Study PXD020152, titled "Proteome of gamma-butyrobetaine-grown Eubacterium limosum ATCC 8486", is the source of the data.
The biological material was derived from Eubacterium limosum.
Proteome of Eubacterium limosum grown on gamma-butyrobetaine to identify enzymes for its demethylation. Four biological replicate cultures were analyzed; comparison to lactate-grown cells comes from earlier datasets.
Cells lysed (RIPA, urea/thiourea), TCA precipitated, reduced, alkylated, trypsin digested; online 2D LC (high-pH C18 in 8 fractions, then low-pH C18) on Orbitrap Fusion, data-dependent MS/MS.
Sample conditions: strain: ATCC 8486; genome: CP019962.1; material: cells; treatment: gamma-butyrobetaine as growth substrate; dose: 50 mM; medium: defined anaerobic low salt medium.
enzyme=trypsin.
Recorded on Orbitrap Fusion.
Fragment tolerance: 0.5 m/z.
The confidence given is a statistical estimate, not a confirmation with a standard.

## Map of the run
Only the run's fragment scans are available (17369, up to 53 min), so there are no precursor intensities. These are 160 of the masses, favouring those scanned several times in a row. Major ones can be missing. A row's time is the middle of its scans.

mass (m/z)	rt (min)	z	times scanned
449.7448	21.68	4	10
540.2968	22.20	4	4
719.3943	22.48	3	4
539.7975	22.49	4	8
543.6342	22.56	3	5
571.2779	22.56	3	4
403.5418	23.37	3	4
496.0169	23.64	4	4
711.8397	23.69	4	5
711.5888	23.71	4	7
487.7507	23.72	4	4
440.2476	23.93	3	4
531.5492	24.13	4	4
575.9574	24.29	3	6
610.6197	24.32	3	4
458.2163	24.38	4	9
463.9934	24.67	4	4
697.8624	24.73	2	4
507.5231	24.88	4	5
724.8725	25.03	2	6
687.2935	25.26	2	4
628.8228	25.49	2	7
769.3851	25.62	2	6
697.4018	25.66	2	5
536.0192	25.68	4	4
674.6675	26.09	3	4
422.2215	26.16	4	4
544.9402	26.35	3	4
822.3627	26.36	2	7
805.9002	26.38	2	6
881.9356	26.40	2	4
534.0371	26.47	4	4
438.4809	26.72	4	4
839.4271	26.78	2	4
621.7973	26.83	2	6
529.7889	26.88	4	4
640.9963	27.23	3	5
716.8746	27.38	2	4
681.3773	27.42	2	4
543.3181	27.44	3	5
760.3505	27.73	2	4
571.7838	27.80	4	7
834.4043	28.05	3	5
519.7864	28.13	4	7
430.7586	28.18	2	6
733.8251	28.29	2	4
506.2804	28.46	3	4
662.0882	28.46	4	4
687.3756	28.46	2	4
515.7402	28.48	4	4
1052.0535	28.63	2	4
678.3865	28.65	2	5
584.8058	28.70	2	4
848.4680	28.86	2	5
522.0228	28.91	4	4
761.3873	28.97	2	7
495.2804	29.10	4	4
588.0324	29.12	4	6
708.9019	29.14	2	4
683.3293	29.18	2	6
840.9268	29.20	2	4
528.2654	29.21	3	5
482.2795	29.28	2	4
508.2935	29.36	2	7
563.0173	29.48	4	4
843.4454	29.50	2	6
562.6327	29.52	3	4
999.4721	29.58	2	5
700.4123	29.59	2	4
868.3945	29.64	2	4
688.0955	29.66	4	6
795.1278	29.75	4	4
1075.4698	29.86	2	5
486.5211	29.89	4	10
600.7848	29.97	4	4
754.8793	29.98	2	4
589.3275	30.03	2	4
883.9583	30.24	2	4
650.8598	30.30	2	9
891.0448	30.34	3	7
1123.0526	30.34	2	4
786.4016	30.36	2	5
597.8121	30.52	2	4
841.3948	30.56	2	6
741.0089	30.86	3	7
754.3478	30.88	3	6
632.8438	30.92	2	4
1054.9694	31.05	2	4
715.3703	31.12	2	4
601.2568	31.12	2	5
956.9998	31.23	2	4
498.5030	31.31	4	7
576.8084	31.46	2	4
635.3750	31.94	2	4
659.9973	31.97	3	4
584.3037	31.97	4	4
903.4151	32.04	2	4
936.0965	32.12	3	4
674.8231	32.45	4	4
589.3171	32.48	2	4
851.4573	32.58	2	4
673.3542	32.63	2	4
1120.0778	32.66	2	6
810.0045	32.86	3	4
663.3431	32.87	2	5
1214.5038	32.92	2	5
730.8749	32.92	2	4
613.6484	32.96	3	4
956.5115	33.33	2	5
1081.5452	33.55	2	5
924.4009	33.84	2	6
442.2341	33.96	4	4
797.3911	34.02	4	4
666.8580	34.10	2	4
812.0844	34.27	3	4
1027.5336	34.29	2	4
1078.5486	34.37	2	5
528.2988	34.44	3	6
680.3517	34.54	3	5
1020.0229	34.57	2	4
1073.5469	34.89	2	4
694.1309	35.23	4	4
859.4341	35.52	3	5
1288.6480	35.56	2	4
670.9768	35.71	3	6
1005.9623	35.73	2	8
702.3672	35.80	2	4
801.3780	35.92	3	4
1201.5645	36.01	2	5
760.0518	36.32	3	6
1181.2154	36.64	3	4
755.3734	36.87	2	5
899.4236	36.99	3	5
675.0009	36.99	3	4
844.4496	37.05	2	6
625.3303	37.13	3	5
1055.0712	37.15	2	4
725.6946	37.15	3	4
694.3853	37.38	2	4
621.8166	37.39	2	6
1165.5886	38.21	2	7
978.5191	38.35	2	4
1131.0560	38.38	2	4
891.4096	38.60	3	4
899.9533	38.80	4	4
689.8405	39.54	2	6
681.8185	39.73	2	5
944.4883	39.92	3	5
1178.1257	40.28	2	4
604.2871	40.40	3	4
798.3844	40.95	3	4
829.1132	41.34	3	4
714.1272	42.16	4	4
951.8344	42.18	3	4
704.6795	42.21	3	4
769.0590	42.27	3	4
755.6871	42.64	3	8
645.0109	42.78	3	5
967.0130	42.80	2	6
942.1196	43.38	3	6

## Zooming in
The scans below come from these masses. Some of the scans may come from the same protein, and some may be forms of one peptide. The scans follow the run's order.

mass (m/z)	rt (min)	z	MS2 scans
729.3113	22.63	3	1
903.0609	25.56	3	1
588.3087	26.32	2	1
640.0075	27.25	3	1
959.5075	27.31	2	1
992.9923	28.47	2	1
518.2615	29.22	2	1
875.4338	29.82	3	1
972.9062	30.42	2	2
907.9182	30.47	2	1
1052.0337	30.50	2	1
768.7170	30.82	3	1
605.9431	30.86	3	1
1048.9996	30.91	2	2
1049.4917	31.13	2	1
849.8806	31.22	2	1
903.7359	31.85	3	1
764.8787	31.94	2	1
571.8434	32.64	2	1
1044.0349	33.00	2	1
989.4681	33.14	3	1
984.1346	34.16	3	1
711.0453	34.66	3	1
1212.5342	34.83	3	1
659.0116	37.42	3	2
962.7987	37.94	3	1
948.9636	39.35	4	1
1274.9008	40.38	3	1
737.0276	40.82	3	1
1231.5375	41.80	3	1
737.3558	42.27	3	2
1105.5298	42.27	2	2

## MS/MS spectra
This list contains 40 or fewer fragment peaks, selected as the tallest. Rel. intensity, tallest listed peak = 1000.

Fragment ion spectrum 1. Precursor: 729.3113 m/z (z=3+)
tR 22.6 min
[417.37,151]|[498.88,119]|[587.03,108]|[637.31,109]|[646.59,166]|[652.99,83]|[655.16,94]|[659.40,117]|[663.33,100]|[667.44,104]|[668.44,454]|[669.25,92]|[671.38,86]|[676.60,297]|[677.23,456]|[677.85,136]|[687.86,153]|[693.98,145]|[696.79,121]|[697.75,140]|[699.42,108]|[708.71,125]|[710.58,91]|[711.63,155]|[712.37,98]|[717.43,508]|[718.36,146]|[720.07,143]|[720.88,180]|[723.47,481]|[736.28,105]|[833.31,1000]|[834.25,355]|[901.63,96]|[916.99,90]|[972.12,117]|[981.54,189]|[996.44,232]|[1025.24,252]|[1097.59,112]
What each peak is: 736.28 = y6; 833.31 = y7 +P; 417.37 = y7 2+; 996.44 = y8 +Y; 498.88 = y8 2+; 1097.59 = y9 +T; 671.38 = y11 2+ +DE; 916.99 = y15 2+; 981.54 = y16 2+ +E; 1025.24 = y17 2+ +S; 717.43 = b6; 677.23 = b11 2+; 972.12 = b16 2+; 668.44 = b11-H2O 2+; 723.47 = prec-H2O 3+; 718.36 = b6 iso1; 834.25 = y7 iso1
ID: HSESFEKDETYPTC(cam)AC(cam)PK
How sure: 0.99
Other candidates: none
Protein: Lipid II isoglutaminyl synthase (glutamine-hydrolyzing) subunit MurT (murT, A0AAC9W4L2)

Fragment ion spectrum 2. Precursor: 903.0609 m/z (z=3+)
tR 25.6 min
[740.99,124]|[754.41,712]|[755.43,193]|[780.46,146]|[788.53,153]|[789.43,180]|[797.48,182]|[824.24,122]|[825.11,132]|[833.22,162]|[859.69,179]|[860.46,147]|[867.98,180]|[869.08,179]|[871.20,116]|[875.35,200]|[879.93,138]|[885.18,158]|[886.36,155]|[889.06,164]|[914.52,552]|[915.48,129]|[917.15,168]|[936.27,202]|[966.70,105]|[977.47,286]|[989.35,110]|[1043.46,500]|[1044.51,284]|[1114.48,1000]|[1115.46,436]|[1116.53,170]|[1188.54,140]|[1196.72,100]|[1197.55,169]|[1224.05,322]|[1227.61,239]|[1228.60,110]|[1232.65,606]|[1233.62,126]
What each peak is: 754.41 = y8; 914.52 = y9 +C(cam); 1043.46 = y10 +E; 1114.48 = y11 +A; 1227.61 = y12 +I; 917.15 = y17 2+; 966.70 = y18 2+ +V; 875.35 = b8; 989.35 = b9 +N; 740.99 = b13 2+; 797.48 = b14 2+ +I; 977.47 = b17 2+ +AEC(cam); 1232.65 = b23 2+; 755.43 = y8 iso1; 915.48 = y9 iso1; 1044.51 = y10 iso1; 1115.46 = y11 iso1; 1228.60 = y12 iso1
ID: GDKNSNC(cam)VNC(cam)GNC(cam)IAEC(cam)PTGALAPK
How sure: 0.90
Other candidates: none
Protein: Formate dehydrogenase subunit alpha (B2M23_12645, A0AAC9QV84)

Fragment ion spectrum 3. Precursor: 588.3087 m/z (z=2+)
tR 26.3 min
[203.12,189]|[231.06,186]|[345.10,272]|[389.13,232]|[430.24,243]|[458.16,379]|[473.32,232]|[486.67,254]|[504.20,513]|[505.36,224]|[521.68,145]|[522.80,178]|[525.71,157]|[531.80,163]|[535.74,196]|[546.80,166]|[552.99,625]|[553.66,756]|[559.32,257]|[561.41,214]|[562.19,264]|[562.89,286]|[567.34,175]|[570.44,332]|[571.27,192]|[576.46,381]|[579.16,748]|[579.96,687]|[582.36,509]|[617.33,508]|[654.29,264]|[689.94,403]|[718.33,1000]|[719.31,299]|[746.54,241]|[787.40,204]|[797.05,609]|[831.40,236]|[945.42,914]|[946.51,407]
What each peak is: 389.13 = y3 +NQK; 504.20 = y4 +D; 617.33 = y5 +I; 718.33 = y6 +T; 831.40 = y7 +L; 945.42 = y8 +N; 473.32 = y8 2+; 522.80 = y9 2+ +V; 231.06 = b2 +MV; 345.10 = b3 +N; 458.16 = b4 +L; 559.32 = b5 +T; 787.40 = b7 +ID; 654.29 = b6-H2O; 203.12 = a2; 430.24 = a4; 579.16 = prec-H2O 2+; 505.36 = y4 iso1; 719.31 = y6 iso1; 946.51 = y8 iso1
ID: MVNLTIDNQK
How sure: 0.99
Other candidates: none
Protein: Formate dehydrogenase subunit alpha (B2M23_12645, A0AAC9QV84)

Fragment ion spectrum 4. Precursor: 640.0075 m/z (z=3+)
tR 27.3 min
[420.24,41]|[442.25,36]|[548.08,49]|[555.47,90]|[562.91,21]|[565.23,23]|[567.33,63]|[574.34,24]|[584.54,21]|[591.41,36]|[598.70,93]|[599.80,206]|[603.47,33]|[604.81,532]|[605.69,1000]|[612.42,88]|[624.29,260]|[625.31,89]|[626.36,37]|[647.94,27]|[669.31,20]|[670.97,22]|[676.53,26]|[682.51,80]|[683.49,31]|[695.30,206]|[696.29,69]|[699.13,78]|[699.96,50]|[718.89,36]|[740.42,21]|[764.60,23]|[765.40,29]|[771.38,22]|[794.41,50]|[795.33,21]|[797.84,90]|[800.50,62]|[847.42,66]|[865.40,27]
What each peak is: 420.24 = y4; 567.33 = y5 +F; 624.29 = y6 +G; 695.30 = y7 +A; 794.41 = y8 +V; 865.40 = y9 +A; 574.34 = y12 2+ +GPQ; 682.51 = y14 2+ +SE; 442.25 = b4; 555.47 = b5 +I; 771.38 = b7 +SE; 562.91 = b11 2+; 612.42 = b12 2+ +V; 647.94 = b13 2+ +A; 696.29 = y7 iso1; 795.33 = y8 iso1
ID: LKEAISEGPQAVAGFSSAR
How sure: 0.99
Other candidates: none
Protein: Formate dehydrogenase subunit alpha (B2M23_12645, A0AAC9QV84)

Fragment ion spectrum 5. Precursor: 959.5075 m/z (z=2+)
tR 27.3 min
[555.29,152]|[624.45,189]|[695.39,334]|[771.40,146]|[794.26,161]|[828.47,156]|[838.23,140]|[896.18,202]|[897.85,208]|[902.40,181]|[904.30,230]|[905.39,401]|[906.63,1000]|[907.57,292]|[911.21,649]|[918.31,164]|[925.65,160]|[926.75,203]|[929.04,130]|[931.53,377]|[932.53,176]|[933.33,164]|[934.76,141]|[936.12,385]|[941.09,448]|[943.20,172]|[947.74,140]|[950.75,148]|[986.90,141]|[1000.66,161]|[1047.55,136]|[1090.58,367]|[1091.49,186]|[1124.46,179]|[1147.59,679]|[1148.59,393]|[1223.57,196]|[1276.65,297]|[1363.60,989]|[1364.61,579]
The same neutral mass as scan 4, in a different charge state and at about the same time. Shared peaks include scan 4's b5, b7, y7 and y8.
What each peak is: 695.39 = y7; 794.26 = y8 +V; 1090.58 = y11 +PQA; 1147.59 = y12 +G; 1276.65 = y13 +E; 1363.60 = y14 +S; 555.29 = b5; 771.40 = b7 +SE; 828.47 = b8 +G; 925.65 = b9 +P; 1124.46 = b11 +QA; 1223.57 = b12 +V; 624.45 = y6 or b6-H2O; 950.75 = prec-H2O 2+; 1091.49 = y11 iso1; 1148.59 = y12 iso1; 1364.61 = y14 iso1
ID: LKEAISEGPQAVAGFSSAR
How sure: 0.90
Other candidates: none
Protein: Formate dehydrogenase subunit alpha (B2M23_12645, A0AAC9QV84)

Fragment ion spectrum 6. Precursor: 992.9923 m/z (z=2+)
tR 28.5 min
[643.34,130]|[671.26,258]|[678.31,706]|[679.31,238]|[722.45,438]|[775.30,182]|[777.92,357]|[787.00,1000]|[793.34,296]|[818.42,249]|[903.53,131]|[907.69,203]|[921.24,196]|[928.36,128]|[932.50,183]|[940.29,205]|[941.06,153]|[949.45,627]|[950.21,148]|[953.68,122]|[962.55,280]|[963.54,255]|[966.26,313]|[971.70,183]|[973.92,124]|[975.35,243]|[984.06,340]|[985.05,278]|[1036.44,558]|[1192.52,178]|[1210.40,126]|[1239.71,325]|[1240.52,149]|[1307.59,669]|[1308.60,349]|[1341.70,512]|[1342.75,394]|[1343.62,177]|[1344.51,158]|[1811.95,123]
What each peak is: 678.31 = y5; 793.34 = y6 +D; 949.45 = y7 +R; 722.45 = y11 2+; 787.00 = y12 2+ +E; 679.31 = b6; 1036.44 = b9 +LED; 1192.52 = b10 +R; 1307.59 = b11 +D; 775.30 = y6-H2O; 932.50 = y7-NH3; 984.06 = prec-H2O 2+; 1308.60 = b11 iso1
ID: AILDEHLEDRDFINER
How sure: 0.90
Other candidates: none
Protein: Formate dehydrogenase subunit alpha (B2M23_12645, A0AAC9QV84)

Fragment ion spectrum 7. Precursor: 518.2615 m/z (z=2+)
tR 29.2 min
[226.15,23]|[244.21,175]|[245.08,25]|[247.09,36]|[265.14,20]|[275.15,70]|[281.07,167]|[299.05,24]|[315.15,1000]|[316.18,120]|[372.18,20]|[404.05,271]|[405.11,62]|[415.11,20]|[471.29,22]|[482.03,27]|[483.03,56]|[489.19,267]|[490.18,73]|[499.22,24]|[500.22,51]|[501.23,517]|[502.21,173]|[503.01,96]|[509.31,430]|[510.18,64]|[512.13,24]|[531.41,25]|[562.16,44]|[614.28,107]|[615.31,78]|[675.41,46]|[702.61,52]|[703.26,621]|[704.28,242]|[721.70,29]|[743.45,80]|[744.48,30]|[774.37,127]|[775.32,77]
What each peak is: 244.21 = y2 +PK; 315.15 = y3 +A; 501.23 = y4 +W; 614.28 = y5 +I; 743.45 = y6 +E; 226.15 = y2-H2O; 275.15 = b2-H2O; 404.05 = b3-H2O; 703.26 = b5-H2O; 774.37 = b6-H2O; 265.14 = a2; 509.31 = prec-H2O 2+; 502.21 = y4 iso1; 704.28 = b5-H2O iso1; 744.48 = y6 iso1; 775.32 = b6-H2O iso1
ID: EYEIWAPK
How sure: 0.99
Other candidates: none
Protein: Anaerobic sulfite reductase subunit A (B2M23_17880, A0AAC9W4G6)

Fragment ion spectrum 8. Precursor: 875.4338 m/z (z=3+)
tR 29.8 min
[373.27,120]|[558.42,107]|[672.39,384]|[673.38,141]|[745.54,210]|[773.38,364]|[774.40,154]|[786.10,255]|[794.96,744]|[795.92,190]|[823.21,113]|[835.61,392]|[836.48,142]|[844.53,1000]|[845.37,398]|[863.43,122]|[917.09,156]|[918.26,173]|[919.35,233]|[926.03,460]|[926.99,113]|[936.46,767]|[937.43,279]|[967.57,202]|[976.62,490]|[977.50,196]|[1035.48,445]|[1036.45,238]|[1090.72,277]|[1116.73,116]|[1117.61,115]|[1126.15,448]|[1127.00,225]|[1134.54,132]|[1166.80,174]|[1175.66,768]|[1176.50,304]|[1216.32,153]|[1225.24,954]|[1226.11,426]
What each peak is: 373.27 = y3 +VVR; 672.39 = y6 +NNA; 773.38 = y7 +T; 936.46 = y8 +Y; 1035.48 = y9 +V; 1134.54 = y10 +V; 919.35 = b8; 745.54 = b14 2+; 794.96 = b15 2+ +V; 844.53 = b16 2+ +V; 926.03 = b17 2+ +Y; 976.62 = b18 2+ +T; 1090.72 = b20 2+ +NN; 1126.15 = b21 2+ +A; 1175.66 = b22 2+ +V; 1225.24 = b23 2+ +V; 835.61 = b16-H2O 2+; 917.09 = b17-H2O 2+; 967.57 = b18-H2O 2+; 558.42 = b10 2+ or y5; 673.38 = y6 iso1; 774.40 = y7 iso1; 937.43 = y8 iso1; 1036.45 = y9 iso1
ID: RLETAC(cam)STPVGEGMVVYTNNAVVR selected as M+1
How sure: 0.40
Other candidates: none of these (0.60)
Protein: Formate dehydrogenase subunit alpha (B2M23_12645, A0AAC9QV84), if the peptide is right

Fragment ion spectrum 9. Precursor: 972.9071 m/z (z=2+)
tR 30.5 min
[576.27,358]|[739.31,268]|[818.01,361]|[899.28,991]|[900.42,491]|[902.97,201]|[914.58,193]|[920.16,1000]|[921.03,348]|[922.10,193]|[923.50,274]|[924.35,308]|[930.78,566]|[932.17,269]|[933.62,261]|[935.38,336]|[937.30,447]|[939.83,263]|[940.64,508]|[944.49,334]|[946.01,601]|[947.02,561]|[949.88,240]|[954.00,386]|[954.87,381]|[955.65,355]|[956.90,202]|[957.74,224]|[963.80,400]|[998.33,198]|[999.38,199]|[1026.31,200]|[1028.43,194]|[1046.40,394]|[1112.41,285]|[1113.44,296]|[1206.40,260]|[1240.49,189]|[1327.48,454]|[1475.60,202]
What each peak is: 576.27 = y5; 739.31 = y6 +Y; 899.28 = y7 +C(cam); 998.33 = y8 +V; 1112.41 = y9 +N; 1240.49 = y10 +Q; 1327.48 = y11 +S; 818.01 = y13 2+ +C(cam)F; 1046.40 = b8; 1206.40 = b9 +C(cam); 1028.43 = b8-H2O; 963.80 = prec-H2O 2+; 900.42 = y7 iso1
ID: YFC(cam)FSQNVC(cam)YDTANR
How sure: 0.99
Other candidates: none
Protein: Lipid II isoglutaminyl synthase (glutamine-hydrolyzing) subunit MurT (murT, A0AAC9W4L2)

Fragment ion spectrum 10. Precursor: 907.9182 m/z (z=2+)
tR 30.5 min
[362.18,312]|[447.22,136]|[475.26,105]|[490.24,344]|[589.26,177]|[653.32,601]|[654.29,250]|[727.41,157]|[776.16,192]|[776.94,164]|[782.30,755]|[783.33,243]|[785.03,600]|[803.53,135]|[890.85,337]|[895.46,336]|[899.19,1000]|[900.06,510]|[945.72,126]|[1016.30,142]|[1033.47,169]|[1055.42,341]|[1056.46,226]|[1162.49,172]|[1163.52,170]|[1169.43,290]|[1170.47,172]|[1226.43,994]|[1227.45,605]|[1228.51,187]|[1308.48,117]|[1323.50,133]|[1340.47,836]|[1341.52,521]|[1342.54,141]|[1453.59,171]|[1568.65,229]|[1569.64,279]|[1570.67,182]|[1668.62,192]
What each peak is: 490.24 = y4; 653.32 = y5 +Y; 782.30 = y6 +E; 895.46 = y7 +I; 1055.42 = y8 +C(cam); 1169.43 = y9 +N; 1226.43 = y10 +G; 1340.47 = y11 +N; 1453.59 = y12 +L; 727.41 = y12 2+; 1568.65 = y13 +D; 785.03 = y13 2+; 362.18 = b3 +FVD; 475.26 = b4 +L; 589.26 = b5 +N; 1033.47 = b9; 1162.49 = b10 +E; 1569.64 = b13 +YDE; 1668.62 = b14 +V; 1323.50 = y11-NH3; 1308.48 = b11-NH3; 447.22 = a4; 899.19 = prec-H2O 2+; 654.29 = y5 iso1; 783.33 = y6 iso1; 1056.46 = y8 iso1; 1170.47 = y9 iso1; 1227.45 = y10 iso1; 1341.52 = y11 iso1; 1570.67 = b13 iso1
ID: FVDLNGNC(cam)IEYDEVK
How sure: 0.99
Other candidates: none
Protein: Formate dehydrogenase subunit alpha (B2M23_12645, A0AAC9QV84)

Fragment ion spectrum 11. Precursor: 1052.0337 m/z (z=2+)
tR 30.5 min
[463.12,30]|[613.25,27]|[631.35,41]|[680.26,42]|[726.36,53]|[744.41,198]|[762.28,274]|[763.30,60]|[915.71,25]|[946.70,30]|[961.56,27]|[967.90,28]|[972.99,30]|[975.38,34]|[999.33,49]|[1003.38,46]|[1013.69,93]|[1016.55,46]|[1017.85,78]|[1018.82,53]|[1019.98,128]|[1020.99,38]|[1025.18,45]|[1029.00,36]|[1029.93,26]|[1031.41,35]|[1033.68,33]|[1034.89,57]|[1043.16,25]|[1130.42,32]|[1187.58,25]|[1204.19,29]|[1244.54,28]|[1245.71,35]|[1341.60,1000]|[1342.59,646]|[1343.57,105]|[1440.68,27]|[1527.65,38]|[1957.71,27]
What each peak is: 1187.58 = y10; 1244.54 = y11 +G; 1341.60 = y12 +P; 1440.68 = y13 +V; 1527.65 = y14 +S; 762.28 = b7; 744.41 = b7-H2O; 1013.69 = b10-NH3; 1043.16 = prec-H2O 2+; 763.30 = b7 iso1; 1342.59 = y12 iso1
ID: ITDVM(ox)SVPGNVNNNLLC(cam)VK
How sure: 0.90
Other candidates: none
Protein: Formate dehydrogenase subunit alpha (B2M23_12645, A0AAC9QV84)

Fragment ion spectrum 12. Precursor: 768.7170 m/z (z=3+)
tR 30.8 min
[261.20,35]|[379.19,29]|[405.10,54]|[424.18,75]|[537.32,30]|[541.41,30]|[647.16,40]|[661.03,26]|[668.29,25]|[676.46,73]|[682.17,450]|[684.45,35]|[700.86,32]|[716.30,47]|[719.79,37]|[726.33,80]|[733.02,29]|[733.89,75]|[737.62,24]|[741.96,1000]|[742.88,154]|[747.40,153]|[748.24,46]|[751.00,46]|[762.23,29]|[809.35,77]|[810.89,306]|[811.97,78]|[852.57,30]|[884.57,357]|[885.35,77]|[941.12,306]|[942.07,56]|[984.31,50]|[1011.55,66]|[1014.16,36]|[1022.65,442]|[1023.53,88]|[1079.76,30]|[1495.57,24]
What each peak is: 809.35 = y7; 405.10 = y7 2+; 1011.55 = y9 +SD; 661.03 = y12 2+ +PLV; 810.89 = y15 2+ +GEN; 884.57 = y16 2+ +M(ox); 941.12 = y17 2+ +I; 1022.65 = y18 2+ +Y; 719.79 = y19 3+ +L; 261.20 = b2 +FL; 424.18 = b3 +Y; 537.32 = b4 +I; 684.45 = b5 +M(ox); 984.31 = b8 +GEN; 1495.57 = b13; 1079.76 = b19 2+; 682.17 = y18 3+ or b12-H2O 2+
ID: FLYIM(ox)GENPLVSDPNTNHVK
How sure: 0.90
Other candidates: none
Protein: Formate dehydrogenase subunit alpha (B2M23_12645, A0AAC9QV84)

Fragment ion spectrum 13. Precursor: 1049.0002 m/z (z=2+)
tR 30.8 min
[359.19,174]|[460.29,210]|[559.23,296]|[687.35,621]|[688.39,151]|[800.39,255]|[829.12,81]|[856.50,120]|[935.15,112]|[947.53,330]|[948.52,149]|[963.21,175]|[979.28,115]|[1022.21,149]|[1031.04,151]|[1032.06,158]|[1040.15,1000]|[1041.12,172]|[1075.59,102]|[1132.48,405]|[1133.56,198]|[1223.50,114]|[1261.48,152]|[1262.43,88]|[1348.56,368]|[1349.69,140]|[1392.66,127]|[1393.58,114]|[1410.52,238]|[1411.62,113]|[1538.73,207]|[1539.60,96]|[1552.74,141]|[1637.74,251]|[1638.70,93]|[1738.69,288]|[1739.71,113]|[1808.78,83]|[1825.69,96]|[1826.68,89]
What each peak is: 359.19 = y3 +SPR; 460.29 = y4 +T; 559.23 = y5 +V; 687.35 = y6 +Q; 800.39 = y7 +I; 947.53 = y8 +F; 1075.59 = y9 +Q; 1132.48 = y10 +G; 1261.48 = y11 +E; 1348.56 = y12 +S; 1552.74 = y14 +GF; 963.21 = y17 2+ +EEN; 1022.21 = b10; 1410.52 = b13 +QFI; 1538.73 = b14 +Q; 1637.74 = b15 +V; 1738.69 = b16 +T; 1825.69 = b17 +S; 1392.66 = b13-H2O; 1808.78 = b17-NH3; 1040.15 = prec-H2O 2+; 688.39 = y6 iso1; 948.52 = y8 iso1; 1133.56 = y10 iso1; 1262.43 = y11 iso1; 1349.69 = y12 iso1; 1411.62 = b13 iso1; 1539.60 = b14 iso1; 1638.70 = b15 iso1; 1739.71 = b16 iso1; 1826.68 = b17 iso1
ID: TAEENGFSEGQFIQVTSPR
How sure: 0.99
Other candidates: none
Protein: Formate dehydrogenase subunit alpha (B2M23_12645, A0AAC9QV84)

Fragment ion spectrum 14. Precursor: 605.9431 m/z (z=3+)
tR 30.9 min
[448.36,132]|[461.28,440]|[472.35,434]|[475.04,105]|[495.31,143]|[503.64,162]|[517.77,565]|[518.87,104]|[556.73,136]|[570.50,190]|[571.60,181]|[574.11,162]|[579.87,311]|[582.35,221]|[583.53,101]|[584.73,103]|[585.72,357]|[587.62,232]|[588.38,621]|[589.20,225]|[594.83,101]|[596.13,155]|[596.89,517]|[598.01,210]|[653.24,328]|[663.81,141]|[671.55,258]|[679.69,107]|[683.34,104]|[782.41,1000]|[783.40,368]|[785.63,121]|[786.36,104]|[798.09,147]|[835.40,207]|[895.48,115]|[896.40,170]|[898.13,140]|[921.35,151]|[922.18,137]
What each peak is: 653.24 = y5; 782.41 = y6 +E; 895.48 = y7 +I; 448.36 = y7 2+; 585.72 = y9 2+ +NC(cam); 671.55 = y11 2+ +N(deam)G; 475.04 = b4; 921.35 = b8; 461.28 = b8 2+; 517.77 = b9 2+ +I; 582.35 = b10 2+ +E; 663.81 = b11 2+ +Y; 785.63 = y13 2+ or b13 2+; 783.40 = y6 iso1
ID: FVDLN(deam)GNC(cam)IEYDEVK
How sure: 0.45
Other candidates: FVDLNGN(deam)C(cam)IEYDEVK (0.40)
Protein: Formate dehydrogenase subunit alpha (B2M23_12645, A0AAC9QV84)

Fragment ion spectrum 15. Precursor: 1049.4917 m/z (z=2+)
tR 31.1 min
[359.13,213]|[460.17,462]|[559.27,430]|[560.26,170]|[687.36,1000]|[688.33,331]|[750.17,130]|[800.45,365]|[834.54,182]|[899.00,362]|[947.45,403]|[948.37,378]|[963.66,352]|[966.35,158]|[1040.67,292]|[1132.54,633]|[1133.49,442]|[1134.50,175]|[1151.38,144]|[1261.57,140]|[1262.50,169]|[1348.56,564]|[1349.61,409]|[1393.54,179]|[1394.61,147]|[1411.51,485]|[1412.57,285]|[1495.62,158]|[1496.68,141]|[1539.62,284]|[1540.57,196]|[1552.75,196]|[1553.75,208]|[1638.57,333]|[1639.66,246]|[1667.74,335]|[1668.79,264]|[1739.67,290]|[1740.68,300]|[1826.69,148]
Against scan 13, this peptide measures about 0.98 Da heavier. Recurring here: that scan's y6, y7, y8, y10, y11, y12, y14 and y17 2+.
What each peak is: 359.13 = y3 +SPR; 460.17 = y4 +T; 559.27 = y5 +V; 687.36 = y6 +Q; 800.45 = y7 +I; 947.45 = y8 +F; 1132.54 = y10 +GQ; 1261.57 = y11 +E; 1348.56 = y12 +S; 1495.62 = y13 +F; 1552.75 = y14 +G; 1667.74 = y15 +N(deam); 834.54 = y15 2+; 899.00 = y16 2+ +E; 963.66 = y17 2+ +E; 750.17 = b7; 966.35 = b9 +SE; 1151.38 = b11 +GQ; 1411.51 = b13 +FI; 1539.62 = b14 +Q; 1638.57 = b15 +V; 1739.67 = b16 +T; 1826.69 = b17 +S; 1393.54 = b13-H2O; 1040.67 = prec-H2O 2+; 560.26 = y5 iso1; 688.33 = y6 iso1; 1133.49 = y10 iso1; 1349.61 = y12 iso1; 1394.61 = b13-H2O iso1; 1412.57 = b13 iso1; 1496.68 = y13 iso1; 1540.57 = b14 iso1; 1553.75 = y14 iso1; 1639.66 = b15 iso1; 1668.79 = y15 iso1; 1740.68 = b16 iso1
ID: TAEEN(deam)GFSEGQFIQVTSPR
How sure: 0.90
Other candidates: none
Protein: Formate dehydrogenase subunit alpha (B2M23_12645, A0AAC9QV84)

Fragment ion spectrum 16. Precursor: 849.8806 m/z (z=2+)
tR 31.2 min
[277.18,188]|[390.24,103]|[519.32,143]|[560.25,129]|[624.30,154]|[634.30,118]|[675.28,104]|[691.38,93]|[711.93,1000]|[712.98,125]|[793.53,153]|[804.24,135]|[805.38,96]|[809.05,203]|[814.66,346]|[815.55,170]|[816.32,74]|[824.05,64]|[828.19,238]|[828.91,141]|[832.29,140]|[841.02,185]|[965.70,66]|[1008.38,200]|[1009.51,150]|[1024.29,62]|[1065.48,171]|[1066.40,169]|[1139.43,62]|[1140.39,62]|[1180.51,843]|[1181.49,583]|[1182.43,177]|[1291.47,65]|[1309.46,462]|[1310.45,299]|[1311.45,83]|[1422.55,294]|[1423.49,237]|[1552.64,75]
What each peak is: 560.25 = y4; 675.28 = y5 +D; 804.24 = y6 +E; 1008.38 = y8 +GF; 1065.48 = y9 +G; 1180.51 = y10 +N(deam); 1309.46 = y11 +E; 1422.55 = y12 +L; 711.93 = y12 2+; 793.53 = y13 2+ +Y; 277.18 = b2 +IY; 390.24 = b3 +L; 519.32 = b4 +E; 634.30 = b5 +N(deam); 691.38 = b6 +G; 1024.29 = b9 +GFE; 1139.43 = b10 +D; 1552.64 = b13 +SYY; 1291.47 = y11-H2O; 841.02 = prec-H2O 2+; 1009.51 = y8 iso1; 1181.49 = y10 iso1; 1310.45 = y11 iso1; 1423.49 = y12 iso1
ID: IYLEN(deam)GGFEDSYYK
How sure: 0.99
Other candidates: none
Protein: Anaerobic sulfite reductase subunit A (B2M23_17880, A0AAC9W4G6)

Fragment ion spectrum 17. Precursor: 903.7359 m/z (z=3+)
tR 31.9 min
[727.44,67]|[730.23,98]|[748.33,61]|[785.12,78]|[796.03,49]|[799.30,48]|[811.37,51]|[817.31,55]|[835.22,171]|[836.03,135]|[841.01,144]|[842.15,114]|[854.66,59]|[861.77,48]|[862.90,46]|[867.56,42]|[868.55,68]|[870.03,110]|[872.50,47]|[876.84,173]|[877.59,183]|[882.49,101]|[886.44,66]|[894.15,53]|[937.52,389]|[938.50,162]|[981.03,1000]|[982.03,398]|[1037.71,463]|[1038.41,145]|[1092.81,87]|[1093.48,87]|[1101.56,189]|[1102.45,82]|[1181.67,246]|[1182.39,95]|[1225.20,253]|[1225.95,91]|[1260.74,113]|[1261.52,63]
What each peak is: 727.44 = y14 2+; 785.12 = y15 2+ +D; 937.52 = y18 2+ +GFT; 981.03 = y19 2+ +S; 1037.71 = y20 2+ +I; 1101.56 = y21 2+ +Q; 1225.20 = y23 2+ +SC(cam); 1260.74 = y24 2+ +A; 841.01 = y24 3+; 870.03 = y25 3+ +S; 748.33 = b7; 730.23 = b7-H2O; 886.44 = b18-H2O 2+; 835.22 = b8 or y16 2+; 1181.67 = b23 2+ or y22 2+
ID: TSASC(cam)QISGFTDMAGGMSFRPTAGDR selected as M+1
How sure: 0.90
Other candidates: none
Protein: Anaerobic sulfite reductase subunit A (B2M23_17880, A0AAC9W4G6)

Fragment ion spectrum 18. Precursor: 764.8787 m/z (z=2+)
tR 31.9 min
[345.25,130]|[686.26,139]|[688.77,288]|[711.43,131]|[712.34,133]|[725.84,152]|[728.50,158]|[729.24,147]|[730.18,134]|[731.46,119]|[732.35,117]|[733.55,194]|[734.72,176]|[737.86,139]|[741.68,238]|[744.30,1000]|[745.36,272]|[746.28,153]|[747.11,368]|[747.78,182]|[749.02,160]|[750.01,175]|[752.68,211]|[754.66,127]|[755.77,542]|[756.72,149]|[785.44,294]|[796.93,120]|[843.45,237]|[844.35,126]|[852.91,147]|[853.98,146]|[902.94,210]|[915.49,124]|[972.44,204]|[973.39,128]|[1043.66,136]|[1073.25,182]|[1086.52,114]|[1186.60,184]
What each peak is: 744.30 = y6; 843.45 = y7 +V; 972.44 = y8 +E; 1186.60 = y10 +TL; 686.26 = b6; 785.44 = b7 +V; 755.77 = prec-H2O 2+; 745.36 = y6 iso1; 844.35 = y7 iso1; 973.39 = y8 iso1
ID: NDLTLEVPEIN(deam)DR
How sure: 0.55
Other candidates: none of these (0.45)
Protein: Anaerobic sulfite reductase subunit A (B2M23_17880, A0AAC9W4G6), if the peptide is right

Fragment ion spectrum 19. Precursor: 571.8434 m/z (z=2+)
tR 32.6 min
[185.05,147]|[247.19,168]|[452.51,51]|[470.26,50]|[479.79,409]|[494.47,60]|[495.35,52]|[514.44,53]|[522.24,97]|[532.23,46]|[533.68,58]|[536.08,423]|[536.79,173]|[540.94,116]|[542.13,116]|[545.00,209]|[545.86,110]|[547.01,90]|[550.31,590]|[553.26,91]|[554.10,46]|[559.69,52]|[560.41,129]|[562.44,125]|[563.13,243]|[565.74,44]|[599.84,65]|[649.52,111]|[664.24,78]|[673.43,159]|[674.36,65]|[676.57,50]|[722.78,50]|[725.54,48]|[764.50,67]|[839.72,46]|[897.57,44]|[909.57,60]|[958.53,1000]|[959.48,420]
What each peak is: 560.41 = y5; 673.43 = y6 +I; 958.53 = y9 +N(deam)GL; 479.79 = y9 2+; 536.08 = y10 2+ +I; 185.05 = b2 +AI; 470.26 = b5 +N(deam)GL; 909.57 = b9; 563.13 = prec-H2O 2+; 674.36 = y6 iso1; 959.48 = y9 iso1
ID: AIN(deam)GLINLVSK
How sure: 0.95
Other candidates: none
Protein: Lipid II isoglutaminyl synthase (glutamine-hydrolyzing) subunit MurT (murT, A0AAC9W4L2)

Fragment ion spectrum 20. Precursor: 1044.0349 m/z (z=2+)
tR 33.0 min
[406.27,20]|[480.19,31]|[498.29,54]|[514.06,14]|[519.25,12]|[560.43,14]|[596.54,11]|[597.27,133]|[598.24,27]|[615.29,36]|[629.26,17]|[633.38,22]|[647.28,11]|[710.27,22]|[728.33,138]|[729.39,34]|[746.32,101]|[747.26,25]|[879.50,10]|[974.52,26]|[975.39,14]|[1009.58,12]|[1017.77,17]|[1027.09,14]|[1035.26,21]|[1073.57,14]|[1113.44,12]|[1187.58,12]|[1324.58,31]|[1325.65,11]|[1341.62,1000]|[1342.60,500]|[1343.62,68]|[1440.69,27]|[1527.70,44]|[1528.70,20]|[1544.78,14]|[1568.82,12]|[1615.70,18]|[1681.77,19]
Against scan 11, the neutral mass is about 16.00 Da lighter. The peaks in common include that scan's y12, y13 and y14.
What each peak is: 519.25 = y4; 974.52 = y8; 1341.62 = y12; 1440.69 = y13 +V; 1527.70 = y14 +S; 647.28 = b6; 1681.77 = b16; 615.29 = y5-NH3; 629.26 = b6-H2O; 728.33 = b7-H2O or y6-H2O; 746.32 = b7 or y6; 975.39 = y8 iso1; 1342.60 = y12 iso1; 1528.70 = y14 iso1
ID: ITDVMSVPGNVNNNLLC(cam)VK
How sure: 0.99
Other candidates: none
Protein: Formate dehydrogenase subunit alpha (B2M23_12645, A0AAC9QV84)

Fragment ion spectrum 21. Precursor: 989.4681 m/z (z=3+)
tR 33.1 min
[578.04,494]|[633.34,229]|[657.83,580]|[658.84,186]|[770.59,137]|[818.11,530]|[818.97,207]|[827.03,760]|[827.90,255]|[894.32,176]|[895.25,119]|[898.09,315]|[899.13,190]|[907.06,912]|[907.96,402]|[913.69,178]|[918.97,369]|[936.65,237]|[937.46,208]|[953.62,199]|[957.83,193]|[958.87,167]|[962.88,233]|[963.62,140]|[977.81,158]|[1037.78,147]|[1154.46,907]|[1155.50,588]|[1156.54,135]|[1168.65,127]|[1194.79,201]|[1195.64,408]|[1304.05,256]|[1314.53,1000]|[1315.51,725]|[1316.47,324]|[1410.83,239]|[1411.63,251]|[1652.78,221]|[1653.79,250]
What each peak is: 894.32 = y8; 1154.46 = y10 +PY; 1314.53 = y11 +C(cam); 657.83 = y11 2+; 1037.78 = y18 2+; 633.34 = b5; 770.59 = b13 2+; 1652.78 = b14 +I; 827.03 = b14 2+; 907.06 = b15 2+ +C(cam); 1304.05 = b22 2+; 818.11 = b14-H2O 2+; 898.09 = b15-H2O 2+; 1410.83 = b24 2+ or y24-H2O 2+; 895.25 = y8 iso1; 1155.50 = y10 iso1; 1315.51 = y11 iso1; 1653.79 = b14 iso1
ID: KFM(ox)PLPYTDTVETIC(cam)PYC(cam)GVGC(cam)TLK
How sure: 0.90
Other candidates: none
Protein: Formate dehydrogenase subunit alpha (B2M23_12645, A0AAC9QV84)

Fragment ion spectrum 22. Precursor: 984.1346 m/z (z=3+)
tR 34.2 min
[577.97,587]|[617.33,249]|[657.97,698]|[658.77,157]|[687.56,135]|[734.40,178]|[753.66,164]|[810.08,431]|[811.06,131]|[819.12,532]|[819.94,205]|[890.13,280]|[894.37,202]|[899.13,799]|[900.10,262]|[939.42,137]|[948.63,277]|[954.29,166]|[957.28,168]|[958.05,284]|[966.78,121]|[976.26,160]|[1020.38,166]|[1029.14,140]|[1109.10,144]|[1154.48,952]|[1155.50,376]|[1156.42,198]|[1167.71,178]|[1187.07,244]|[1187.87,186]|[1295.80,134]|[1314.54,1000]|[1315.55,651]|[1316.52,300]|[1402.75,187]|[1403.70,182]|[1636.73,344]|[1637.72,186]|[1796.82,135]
Relative to scan 21, the neutral mass is about 16.00 Da lighter. Recurring here: scan 21's y8, y10, y11 and y11 2+. Shifted by that mass, divided by the ion's charge: scan 21's b5 to 617.33, b14 to 1636.73, b14 2+ to 819.12, b15 2+ to 899.13, b22 2+ to 1295.80.
What each peak is: 734.40 = y7; 894.37 = y8 +C(cam); 1154.48 = y10 +PY; 577.97 = y10 2+; 1314.54 = y11 +C(cam); 657.97 = y11 2+; 1167.71 = y20 2+; 617.33 = b5; 1636.73 = b14; 819.12 = b14 2+; 1796.82 = b15 +C(cam); 899.13 = b15 2+; 1029.14 = b17 2+ +PY; 1109.10 = b18 2+ +C(cam); 1187.07 = b20 2+ +GV; 1295.80 = b22 2+ +GC(cam); 810.08 = b14-H2O 2+; 890.13 = b15-H2O 2+; 1402.75 = b24 2+ or y24-H2O 2+; 1155.50 = y10 iso1; 1315.55 = y11 iso1; 1637.72 = b14 iso1
ID: KFMPLPYTDTVETIC(cam)PYC(cam)GVGC(cam)TLK
How sure: 0.90
Other candidates: none
Protein: Formate dehydrogenase subunit alpha (B2M23_12645, A0AAC9QV84)

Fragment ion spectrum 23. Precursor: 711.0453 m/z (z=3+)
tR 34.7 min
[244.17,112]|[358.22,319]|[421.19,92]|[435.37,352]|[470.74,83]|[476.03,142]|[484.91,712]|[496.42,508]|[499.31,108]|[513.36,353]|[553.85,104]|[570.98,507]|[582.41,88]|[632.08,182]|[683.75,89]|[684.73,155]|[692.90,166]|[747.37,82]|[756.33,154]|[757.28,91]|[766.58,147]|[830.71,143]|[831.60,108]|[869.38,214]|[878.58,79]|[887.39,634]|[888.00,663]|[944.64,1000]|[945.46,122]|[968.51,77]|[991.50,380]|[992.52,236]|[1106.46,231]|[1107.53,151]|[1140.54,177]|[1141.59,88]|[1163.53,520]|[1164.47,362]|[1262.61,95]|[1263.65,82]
What each peak is: 244.17 = y2 +PK; 358.22 = y3 +N; 747.37 = y6 +FEI; 991.50 = y8 +PF; 496.42 = y8 2+; 1106.46 = y9 +D; 553.85 = y9 2+; 1163.53 = y10 +G; 582.41 = y10 2+; 1262.61 = y11 +V; 632.08 = y11 2+; 499.31 = b5; 756.33 = b7 +QE; 869.38 = b8 +I; 435.37 = b8 2+; 968.51 = b9 +V; 484.91 = b9 2+; 513.36 = b10 2+ +G; 1140.54 = b11 +D; 570.98 = b11 2+; 692.90 = b13 2+ +PF; 766.58 = b14 2+ +F; 830.71 = b15 2+ +E; 887.39 = b16 2+ +I; 944.64 = b17 2+ +N; 683.75 = b13-H2O 2+; 878.58 = b16-H2O 2+; 757.28 = b7 iso1; 992.52 = y8 iso1; 1107.53 = y9 iso1; 1141.59 = b11 iso1; 1164.47 = y10 iso1; 1263.65 = y11 iso1
ID: RTAGIQEIVGDPFFEINPK
How sure: 0.99
Other candidates: none
Protein: Formate dehydrogenase subunit alpha (B2M23_12645, A0AAC9QV84)

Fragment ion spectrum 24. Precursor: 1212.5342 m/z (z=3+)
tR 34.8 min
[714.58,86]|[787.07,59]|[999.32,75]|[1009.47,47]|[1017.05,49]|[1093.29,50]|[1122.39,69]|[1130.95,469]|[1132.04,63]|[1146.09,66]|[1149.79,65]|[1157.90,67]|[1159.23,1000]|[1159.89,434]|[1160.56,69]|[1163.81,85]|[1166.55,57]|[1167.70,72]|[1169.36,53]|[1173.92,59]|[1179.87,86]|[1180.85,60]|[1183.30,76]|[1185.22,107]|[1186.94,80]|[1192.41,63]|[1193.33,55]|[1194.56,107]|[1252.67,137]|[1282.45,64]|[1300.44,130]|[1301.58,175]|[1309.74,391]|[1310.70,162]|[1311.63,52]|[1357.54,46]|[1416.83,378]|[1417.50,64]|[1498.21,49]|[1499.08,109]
What each peak is: 714.58 = y6; 1159.89 = y11; 1130.95 = y20 2+; 1159.23 = y21 2+ +G; 1309.74 = y24 2+ +DSV; 1416.83 = y26 2+ +TI; 1498.21 = y27 2+ +Y; 1282.45 = b22 2+
ID: VDFDYYTIDSVGPFTC(cam)TNC(cam)GYSSEAAPHYAVK selected as M+1
How sure: 0.85
Other candidates: none of these (0.15)
Protein: Lipid II isoglutaminyl synthase (glutamine-hydrolyzing) subunit MurT (murT, A0AAC9W4L2)

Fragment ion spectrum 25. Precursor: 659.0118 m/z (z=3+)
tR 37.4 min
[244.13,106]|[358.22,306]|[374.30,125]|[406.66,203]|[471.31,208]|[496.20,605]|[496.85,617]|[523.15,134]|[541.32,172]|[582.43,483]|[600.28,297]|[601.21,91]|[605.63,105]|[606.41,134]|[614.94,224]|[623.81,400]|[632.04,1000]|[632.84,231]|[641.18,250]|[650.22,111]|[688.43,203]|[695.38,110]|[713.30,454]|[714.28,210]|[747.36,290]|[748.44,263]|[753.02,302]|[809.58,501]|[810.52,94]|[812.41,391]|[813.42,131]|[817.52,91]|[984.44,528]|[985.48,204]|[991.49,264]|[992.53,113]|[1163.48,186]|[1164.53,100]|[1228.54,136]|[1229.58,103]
Relative to scan 23, the neutral mass is about 156.10 Da lighter. The peaks in common include that scan's y2, y3, y6, y8, y8 2+, y10, y10 2+ and y11 2+. Shifted by that mass, divided by the ion's charge: scan 23's b8 to 713.30 (b7 here), b9 to 812.41 (b8 here), b9 2+ to 406.66 (b8 2+ here), b11 to 984.44 (b10 here), b13 2+ to 614.94 (b12 2+ here).
What each peak is: 244.13 = y2 +PK; 358.22 = y3 +N; 747.36 = y6 +FEI; 374.30 = y6 2+; 991.49 = y8 +PF; 496.20 = y8 2+; 1163.48 = y10 +GD; 582.43 = y10 2+; 632.04 = y11 2+ +V; 713.30 = b7; 812.41 = b8 +V; 406.66 = b8 2+; 984.44 = b10 +GD; 541.32 = b11 2+ +P; 1228.54 = b12 +F; 614.94 = b12 2+; 809.58 = b15 2+ +FEI; 695.38 = b7-H2O; 471.31 = y4 or b5; 600.28 = y5 or b6; 688.43 = y12 2+ or b13 2+; 753.02 = y13 2+ or b14 2+; 714.28 = b7 iso1; 813.42 = b8 iso1; 985.48 = b10 iso1; 992.53 = y8 iso1; 1164.53 = y10 iso1; 1229.58 = b12 iso1
ID: TAGIQEIVGDPFFEINPK
How sure: 0.90
Other candidates: none
Protein: Formate dehydrogenase subunit alpha (B2M23_12645, A0AAC9QV84)

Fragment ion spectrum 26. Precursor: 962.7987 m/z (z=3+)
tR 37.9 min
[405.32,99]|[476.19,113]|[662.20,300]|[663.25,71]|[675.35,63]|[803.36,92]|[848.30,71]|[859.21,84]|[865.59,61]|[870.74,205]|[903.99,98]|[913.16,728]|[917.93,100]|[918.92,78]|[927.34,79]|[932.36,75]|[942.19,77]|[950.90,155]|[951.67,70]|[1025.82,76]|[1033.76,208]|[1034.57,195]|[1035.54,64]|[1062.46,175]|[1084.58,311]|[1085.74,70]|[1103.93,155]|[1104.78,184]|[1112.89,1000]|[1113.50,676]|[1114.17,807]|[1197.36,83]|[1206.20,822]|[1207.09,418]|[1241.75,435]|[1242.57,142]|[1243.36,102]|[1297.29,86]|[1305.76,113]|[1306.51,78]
What each peak is: 803.36 = y7; 913.16 = y17 2+; 1084.58 = y20 2+ +TEL; 1112.89 = y21 2+ +G; 1241.75 = y23 2+ +AW; 1305.76 = y24 2+ +Q; 662.20 = b5; 1062.46 = b9; 927.34 = b17 2+; 903.99 = y17-H2O 2+; 1103.93 = y21-H2O 2+; 476.19 = y4 or b4; 870.74 = b16 2+ or y24 3+; 1206.20 = y22 2+ or b22 2+; 663.25 = b5 iso1
ID: FEQAWGTELPTNAGHTITEIVDDVDK
How sure: 0.90
Other candidates: none
Protein: Formate dehydrogenase subunit alpha (B2M23_12645, A0AAC9QV84)

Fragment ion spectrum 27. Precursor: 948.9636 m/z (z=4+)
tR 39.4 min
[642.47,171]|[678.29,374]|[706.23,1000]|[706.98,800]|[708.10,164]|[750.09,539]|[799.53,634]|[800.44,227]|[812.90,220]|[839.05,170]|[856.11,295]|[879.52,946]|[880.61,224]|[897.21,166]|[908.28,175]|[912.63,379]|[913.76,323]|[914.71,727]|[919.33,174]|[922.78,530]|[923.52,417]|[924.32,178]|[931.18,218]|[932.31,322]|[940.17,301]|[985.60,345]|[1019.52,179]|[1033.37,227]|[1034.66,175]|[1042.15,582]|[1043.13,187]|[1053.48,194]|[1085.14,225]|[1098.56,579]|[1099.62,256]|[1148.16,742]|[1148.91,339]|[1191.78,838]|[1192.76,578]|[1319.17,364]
What each peak is: 750.09 = y15 2+; 799.53 = y16 2+ +V; 856.11 = y17 2+ +L; 912.63 = y18 2+ +I; 1019.52 = y20 2+ +DV; 1085.14 = y21 2+ +M; 1053.48 = b11; 812.90 = b16 2+; 985.60 = b19 2+ +MDV; 1042.15 = b20 2+ +I; 1098.56 = b21 2+ +L; 1148.16 = b22 2+ +V; 1191.78 = b23 2+ +S; 1034.66 = y10-H2O
ID: SFGSGAMTNSIEEVDVMDVILVSGSNTTETHPVIGAK
How sure: 0.90
Other candidates: none
Protein: Formate dehydrogenase subunit alpha (B2M23_12645, A0AAC9QV84)

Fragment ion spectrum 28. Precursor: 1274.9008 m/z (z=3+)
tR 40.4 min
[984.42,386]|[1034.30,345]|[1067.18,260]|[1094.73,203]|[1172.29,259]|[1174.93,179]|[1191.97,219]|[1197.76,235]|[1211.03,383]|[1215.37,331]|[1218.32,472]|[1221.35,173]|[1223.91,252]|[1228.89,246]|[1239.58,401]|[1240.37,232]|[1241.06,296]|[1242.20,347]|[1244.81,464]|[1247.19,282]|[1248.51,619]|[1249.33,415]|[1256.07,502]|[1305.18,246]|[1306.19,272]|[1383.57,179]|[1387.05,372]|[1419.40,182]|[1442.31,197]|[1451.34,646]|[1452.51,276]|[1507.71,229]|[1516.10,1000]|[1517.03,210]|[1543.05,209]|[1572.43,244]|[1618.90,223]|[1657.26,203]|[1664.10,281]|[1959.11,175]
What each peak is: 984.42 = y16 2+; 1034.30 = y17 2+ +V; 1248.51 = y21 2+; 1305.18 = y22 2+ +L; 1387.05 = y23 2+ +Y; 1516.10 = y25 2+ +EE; 1572.43 = y26 2+ +L; 1197.76 = y30 3+; 1172.29 = b20 2+; 1442.31 = b25-H2O 2+ or y24-H2O 2+; 1451.34 = y24 2+ or b25 2+
ID: TENFDALEEYLNTITVEEC(cam)AEIC(cam)GVDPEEM(ox)RK selected as M+2
How sure: 0.45
Other candidates: TEN(deam)FDALEEYLNTITVEEC(cam)AEIC(cam)GVDPEEM(ox)RK selected as M+1 (0.20); TENFDALEEYLN(deam)TITVEEC(cam)AEIC(cam)GVDPEEM(ox)RK selected as M+1 (0.20)
Protein: Formate dehydrogenase subunit alpha (B2M23_12645, A0AAC9QV84)

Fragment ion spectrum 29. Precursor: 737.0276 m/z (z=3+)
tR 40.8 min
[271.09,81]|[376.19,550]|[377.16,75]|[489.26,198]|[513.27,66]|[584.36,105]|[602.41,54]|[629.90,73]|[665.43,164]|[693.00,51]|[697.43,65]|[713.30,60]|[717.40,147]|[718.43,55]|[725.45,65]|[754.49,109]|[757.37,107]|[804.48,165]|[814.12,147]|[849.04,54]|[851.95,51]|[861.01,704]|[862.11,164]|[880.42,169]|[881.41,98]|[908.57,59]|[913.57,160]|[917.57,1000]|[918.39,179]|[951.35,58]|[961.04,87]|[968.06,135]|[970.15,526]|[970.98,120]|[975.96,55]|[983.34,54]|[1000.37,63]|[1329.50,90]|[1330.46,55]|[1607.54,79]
What each peak is: 376.19 = y3 +TQK; 489.26 = y4 +I; 602.41 = y5 +L; 717.40 = y6 +D; 880.42 = y7 +Y; 951.35 = y8 +A; 849.04 = y14 2+; 913.57 = y15 2+ +E; 970.15 = y16 2+ +L; 271.09 = b3 +NGV; 513.27 = b5 +LE; 713.30 = b7 +EA; 1000.37 = b9 +TW; 629.90 = b11 2+ +EE; 1329.50 = b12 +A; 665.43 = b12 2+; 1607.54 = b14 +YD; 804.48 = b14 2+; 861.01 = b15 2+ +L; 917.57 = b16 2+ +I; 968.06 = b17 2+ +T; 584.36 = y5-H2O; 961.04 = y16-H2O 2+; 983.34 = b9-NH3; 851.95 = b15-H2O 2+; 908.57 = b16-H2O 2+; 377.16 = y3 iso1; 718.43 = y6 iso1; 881.41 = y7 iso1; 1330.46 = b12 iso1
ID: NGVLEEATWEEAYDLITQK
How sure: 0.99
Other candidates: none
Protein: Formate dehydrogenase subunit alpha (B2M23_12645, A0AAC9QV84)

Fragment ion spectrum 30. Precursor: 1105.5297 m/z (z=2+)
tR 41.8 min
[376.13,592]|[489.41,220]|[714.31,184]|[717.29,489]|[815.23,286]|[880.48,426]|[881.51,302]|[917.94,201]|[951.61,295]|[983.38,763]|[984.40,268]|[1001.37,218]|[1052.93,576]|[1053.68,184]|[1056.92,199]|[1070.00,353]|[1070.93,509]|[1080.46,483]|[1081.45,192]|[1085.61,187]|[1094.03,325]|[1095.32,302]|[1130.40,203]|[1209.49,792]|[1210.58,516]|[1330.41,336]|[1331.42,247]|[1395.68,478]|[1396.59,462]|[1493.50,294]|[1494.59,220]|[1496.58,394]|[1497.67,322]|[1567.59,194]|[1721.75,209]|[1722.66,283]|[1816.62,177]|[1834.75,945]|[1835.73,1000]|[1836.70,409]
Relative to scan 29, this peptide measures about 0.98 Da heavier. Shared peaks include that scan's y3, y4, y6, y7 and y8.
What each peak is: 376.13 = y3 +TQK; 489.41 = y4 +I; 717.29 = y6 +DL; 880.48 = y7 +Y; 951.61 = y8 +A; 1080.46 = y9 +E; 1209.49 = y10 +E; 1395.68 = y11 +W; 1496.58 = y12 +T; 1567.59 = y13 +A; 714.31 = b7; 815.23 = b8 +T; 1001.37 = b9 +W; 1130.40 = b10 +E; 1330.41 = b12 +EA; 1493.50 = b13 +Y; 1721.75 = b15 +DL; 1834.75 = b16 +I; 983.38 = b9-H2O; 1816.62 = b16-H2O; 881.51 = y7 iso1; 984.40 = b9-H2O iso1; 1081.45 = y9 iso1; 1210.58 = y10 iso1; 1331.42 = b12 iso1; 1396.59 = y11 iso1; 1494.59 = b13 iso1; 1497.67 = y12 iso1; 1835.73 = b16 iso1
ID: N(deam)GVLEEATWEEAYDLITQK
How sure: 0.95
Other candidates: none
Protein: Formate dehydrogenase subunit alpha (B2M23_12645, A0AAC9QV84)

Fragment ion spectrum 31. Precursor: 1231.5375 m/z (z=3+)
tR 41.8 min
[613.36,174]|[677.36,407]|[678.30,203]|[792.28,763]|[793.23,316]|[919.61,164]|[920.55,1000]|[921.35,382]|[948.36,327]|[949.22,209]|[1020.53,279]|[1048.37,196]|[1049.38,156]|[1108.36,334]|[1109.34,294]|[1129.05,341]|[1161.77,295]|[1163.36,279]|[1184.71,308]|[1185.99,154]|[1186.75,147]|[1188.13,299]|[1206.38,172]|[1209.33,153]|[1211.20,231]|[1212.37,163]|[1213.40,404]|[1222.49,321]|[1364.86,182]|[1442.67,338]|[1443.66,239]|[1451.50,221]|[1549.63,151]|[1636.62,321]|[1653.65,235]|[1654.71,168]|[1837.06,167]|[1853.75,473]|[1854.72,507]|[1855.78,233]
What each peak is: 677.36 = y5; 792.28 = y6 +D; 948.36 = y8 +GV; 1108.36 = y9 +C(cam); 920.55 = y15 2+; 1020.53 = y17 2+ +TV; 1184.71 = y20 2+ +NTI; 1653.65 = b14; 1853.75 = b16 +TV; 1636.62 = b14-NH3; 1451.50 = y24 2+ or b25 2+; 793.23 = y6 iso1; 949.22 = y8 iso1; 1109.34 = y9 iso1; 1654.71 = b14 iso1; 1854.72 = b16 iso1
ID: TENFDALEEYLNTITVEEC(cam)AEIC(cam)GVDPEEM(ox)R
How sure: 0.90
Other candidates: none
Protein: Formate dehydrogenase subunit alpha (B2M23_12645, A0AAC9QV84)

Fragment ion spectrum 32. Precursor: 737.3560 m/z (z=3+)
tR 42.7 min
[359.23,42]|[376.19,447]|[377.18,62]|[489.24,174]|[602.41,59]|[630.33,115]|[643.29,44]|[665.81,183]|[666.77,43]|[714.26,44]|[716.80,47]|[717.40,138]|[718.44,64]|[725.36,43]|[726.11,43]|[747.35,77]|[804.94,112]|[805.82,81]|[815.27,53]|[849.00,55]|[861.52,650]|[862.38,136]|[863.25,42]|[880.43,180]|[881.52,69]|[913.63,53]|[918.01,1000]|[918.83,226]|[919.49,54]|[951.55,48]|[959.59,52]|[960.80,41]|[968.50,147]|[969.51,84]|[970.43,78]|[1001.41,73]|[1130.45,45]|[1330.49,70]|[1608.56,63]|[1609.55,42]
The same neutral mass as scan 30, in a different charge state. Recurring here: scan 30's b9, b10, b12, y3, y4, y6, y7 and y8.
What each peak is: 376.19 = y3 +TQK; 489.24 = y4 +I; 602.41 = y5 +L; 717.40 = y6 +D; 880.43 = y7 +Y; 951.55 = y8 +A; 849.00 = y14 2+; 913.63 = y15 2+ +E; 643.29 = b6; 714.26 = b7 +A; 815.27 = b8 +T; 1001.41 = b9 +W; 1130.45 = b10 +E; 630.33 = b11 2+ +E; 1330.49 = b12 +A; 665.81 = b12 2+; 747.35 = b13 2+ +Y; 1608.56 = b14 +D; 804.94 = b14 2+; 861.52 = b15 2+ +L; 918.01 = b16 2+ +I; 968.50 = b17 2+ +T; 959.59 = b17-H2O 2+; 377.18 = y3 iso1; 718.44 = y6 iso1; 881.52 = y7 iso1; 1609.55 = b14 iso1
ID: N(deam)GVLEEATWEEAYDLITQK
How sure: 0.90
Other candidates: none
Protein: Formate dehydrogenase subunit alpha (B2M23_12645, A0AAC9QV84)

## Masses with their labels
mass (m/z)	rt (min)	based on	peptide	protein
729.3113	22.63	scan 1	HSESFEKDETYPTC(cam)AC(cam)PK	murT
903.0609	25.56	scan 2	GDKNSNC(cam)VNC(cam)GNC(cam)IAEC(cam)PTGALAPK	Formate dehydrogenase subunit alpha (A0AAC9QV84)
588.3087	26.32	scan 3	MVNLTIDNQK	Formate dehydrogenase subunit alpha (A0AAC9QV84)
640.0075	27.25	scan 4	LKEAISEGPQAVAGFSSAR	Formate dehydrogenase subunit alpha (A0AAC9QV84)
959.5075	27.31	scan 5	LKEAISEGPQAVAGFSSAR	Formate dehydrogenase subunit alpha (A0AAC9QV84)
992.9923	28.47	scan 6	AILDEHLEDRDFINER	Formate dehydrogenase subunit alpha (A0AAC9QV84)
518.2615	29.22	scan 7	EYEIWAPK	Anaerobic sulfite reductase subunit A (A0AAC9W4G6)
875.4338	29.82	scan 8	RLETAC(cam)STPVGEGMVVYTNNAVVR selected as M+1 (only a guess)	Formate dehydrogenase subunit alpha (A0AAC9QV84), if the peptide is right
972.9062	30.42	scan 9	YFC(cam)FSQNVC(cam)YDTANR	murT
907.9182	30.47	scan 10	FVDLNGNC(cam)IEYDEVK	Formate dehydrogenase subunit alpha (A0AAC9QV84)
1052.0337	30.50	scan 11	ITDVM(ox)SVPGNVNNNLLC(cam)VK	Formate dehydrogenase subunit alpha (A0AAC9QV84)
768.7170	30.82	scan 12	FLYIM(ox)GENPLVSDPNTNHVK	Formate dehydrogenase subunit alpha (A0AAC9QV84)
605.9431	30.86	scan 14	FVDLN(deam)GNC(cam)IEYDEVK (site uncertain)	Formate dehydrogenase subunit alpha (A0AAC9QV84)
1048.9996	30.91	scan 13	TAEENGFSEGQFIQVTSPR	Formate dehydrogenase subunit alpha (A0AAC9QV84)
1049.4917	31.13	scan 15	TAEEN(deam)GFSEGQFIQVTSPR	Formate dehydrogenase subunit alpha (A0AAC9QV84)
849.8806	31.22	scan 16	IYLEN(deam)GGFEDSYYK	Anaerobic sulfite reductase subunit A (A0AAC9W4G6)
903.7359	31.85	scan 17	TSASC(cam)QISGFTDMAGGMSFRPTAGDR selected as M+1	Anaerobic sulfite reductase subunit A (A0AAC9W4G6)
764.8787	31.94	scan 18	NDLTLEVPEIN(deam)DR (uncertain)	Anaerobic sulfite reductase subunit A (A0AAC9W4G6), if the peptide is right
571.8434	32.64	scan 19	AIN(deam)GLINLVSK	murT
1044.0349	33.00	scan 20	ITDVMSVPGNVNNNLLC(cam)VK	Formate dehydrogenase subunit alpha (A0AAC9QV84)
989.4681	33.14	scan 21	KFM(ox)PLPYTDTVETIC(cam)PYC(cam)GVGC(cam)TLK	Formate dehydrogenase subunit alpha (A0AAC9QV84)
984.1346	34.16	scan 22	KFMPLPYTDTVETIC(cam)PYC(cam)GVGC(cam)TLK	Formate dehydrogenase subunit alpha (A0AAC9QV84)
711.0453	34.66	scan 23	RTAGIQEIVGDPFFEINPK	Formate dehydrogenase subunit alpha (A0AAC9QV84)
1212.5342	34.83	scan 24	VDFDYYTIDSVGPFTC(cam)TNC(cam)GYSSEAAPHYAVK selected as M+1	murT
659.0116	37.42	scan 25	TAGIQEIVGDPFFEINPK	Formate dehydrogenase subunit alpha (A0AAC9QV84)
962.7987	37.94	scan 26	FEQAWGTELPTNAGHTITEIVDDVDK	Formate dehydrogenase subunit alpha (A0AAC9QV84)
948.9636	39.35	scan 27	SFGSGAMTNSIEEVDVMDVILVSGSNTTETHPVIGAK	Formate dehydrogenase subunit alpha (A0AAC9QV84)
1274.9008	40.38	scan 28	TENFDALEEYLNTITVEEC(cam)AEIC(cam)GVDPEEM(ox)RK selected as M+2 (uncertain)	Formate dehydrogenase subunit alpha (A0AAC9QV84)
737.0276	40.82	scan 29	NGVLEEATWEEAYDLITQK	Formate dehydrogenase subunit alpha (A0AAC9QV84)
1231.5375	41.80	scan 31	TENFDALEEYLNTITVEEC(cam)AEIC(cam)GVDPEEM(ox)R	Formate dehydrogenase subunit alpha (A0AAC9QV84)
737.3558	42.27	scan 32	N(deam)GVLEEATWEEAYDLITQK	Formate dehydrogenase subunit alpha (A0AAC9QV84)
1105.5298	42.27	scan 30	N(deam)GVLEEATWEEAYDLITQK	Formate dehydrogenase subunit alpha (A0AAC9QV84)

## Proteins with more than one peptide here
- Scans 1, 9, 19 and 24: 4 peptides of Lipid II isoglutaminyl synthase (glutamine-hydrolyzing) subunit MurT (murT, A0AAC9W4L2). These scans cover residues 12-22, 192-209, 214-245 and 381-395 of its 449 residues.
- Scans 2, 3, 4, 5, 6, 10, 11, 12, 13, 14, 15, 20, 21, 22, 23, 25, 26, 27, 28, 29, 30, 31 and 32: 16 peptides of Formate dehydrogenase subunit alpha (B2M23_12645, A0AAC9QV84). These scans cover residues 1-10, 109-123, 188-237, 245-263, 285-322, 362-398, 444-491, 577-602, 607-626 and 801-838 of its 895 residues. Scan 8 may belong here too.
- Scans 7, 16 and 17: 3 peptides of Anaerobic sulfite reductase subunit A (B2M23_17880, A0AAC9W4G6). These scans cover residues 20-27, 109-122 and 261-286 of its 348 residues. Scan 18 may belong here too.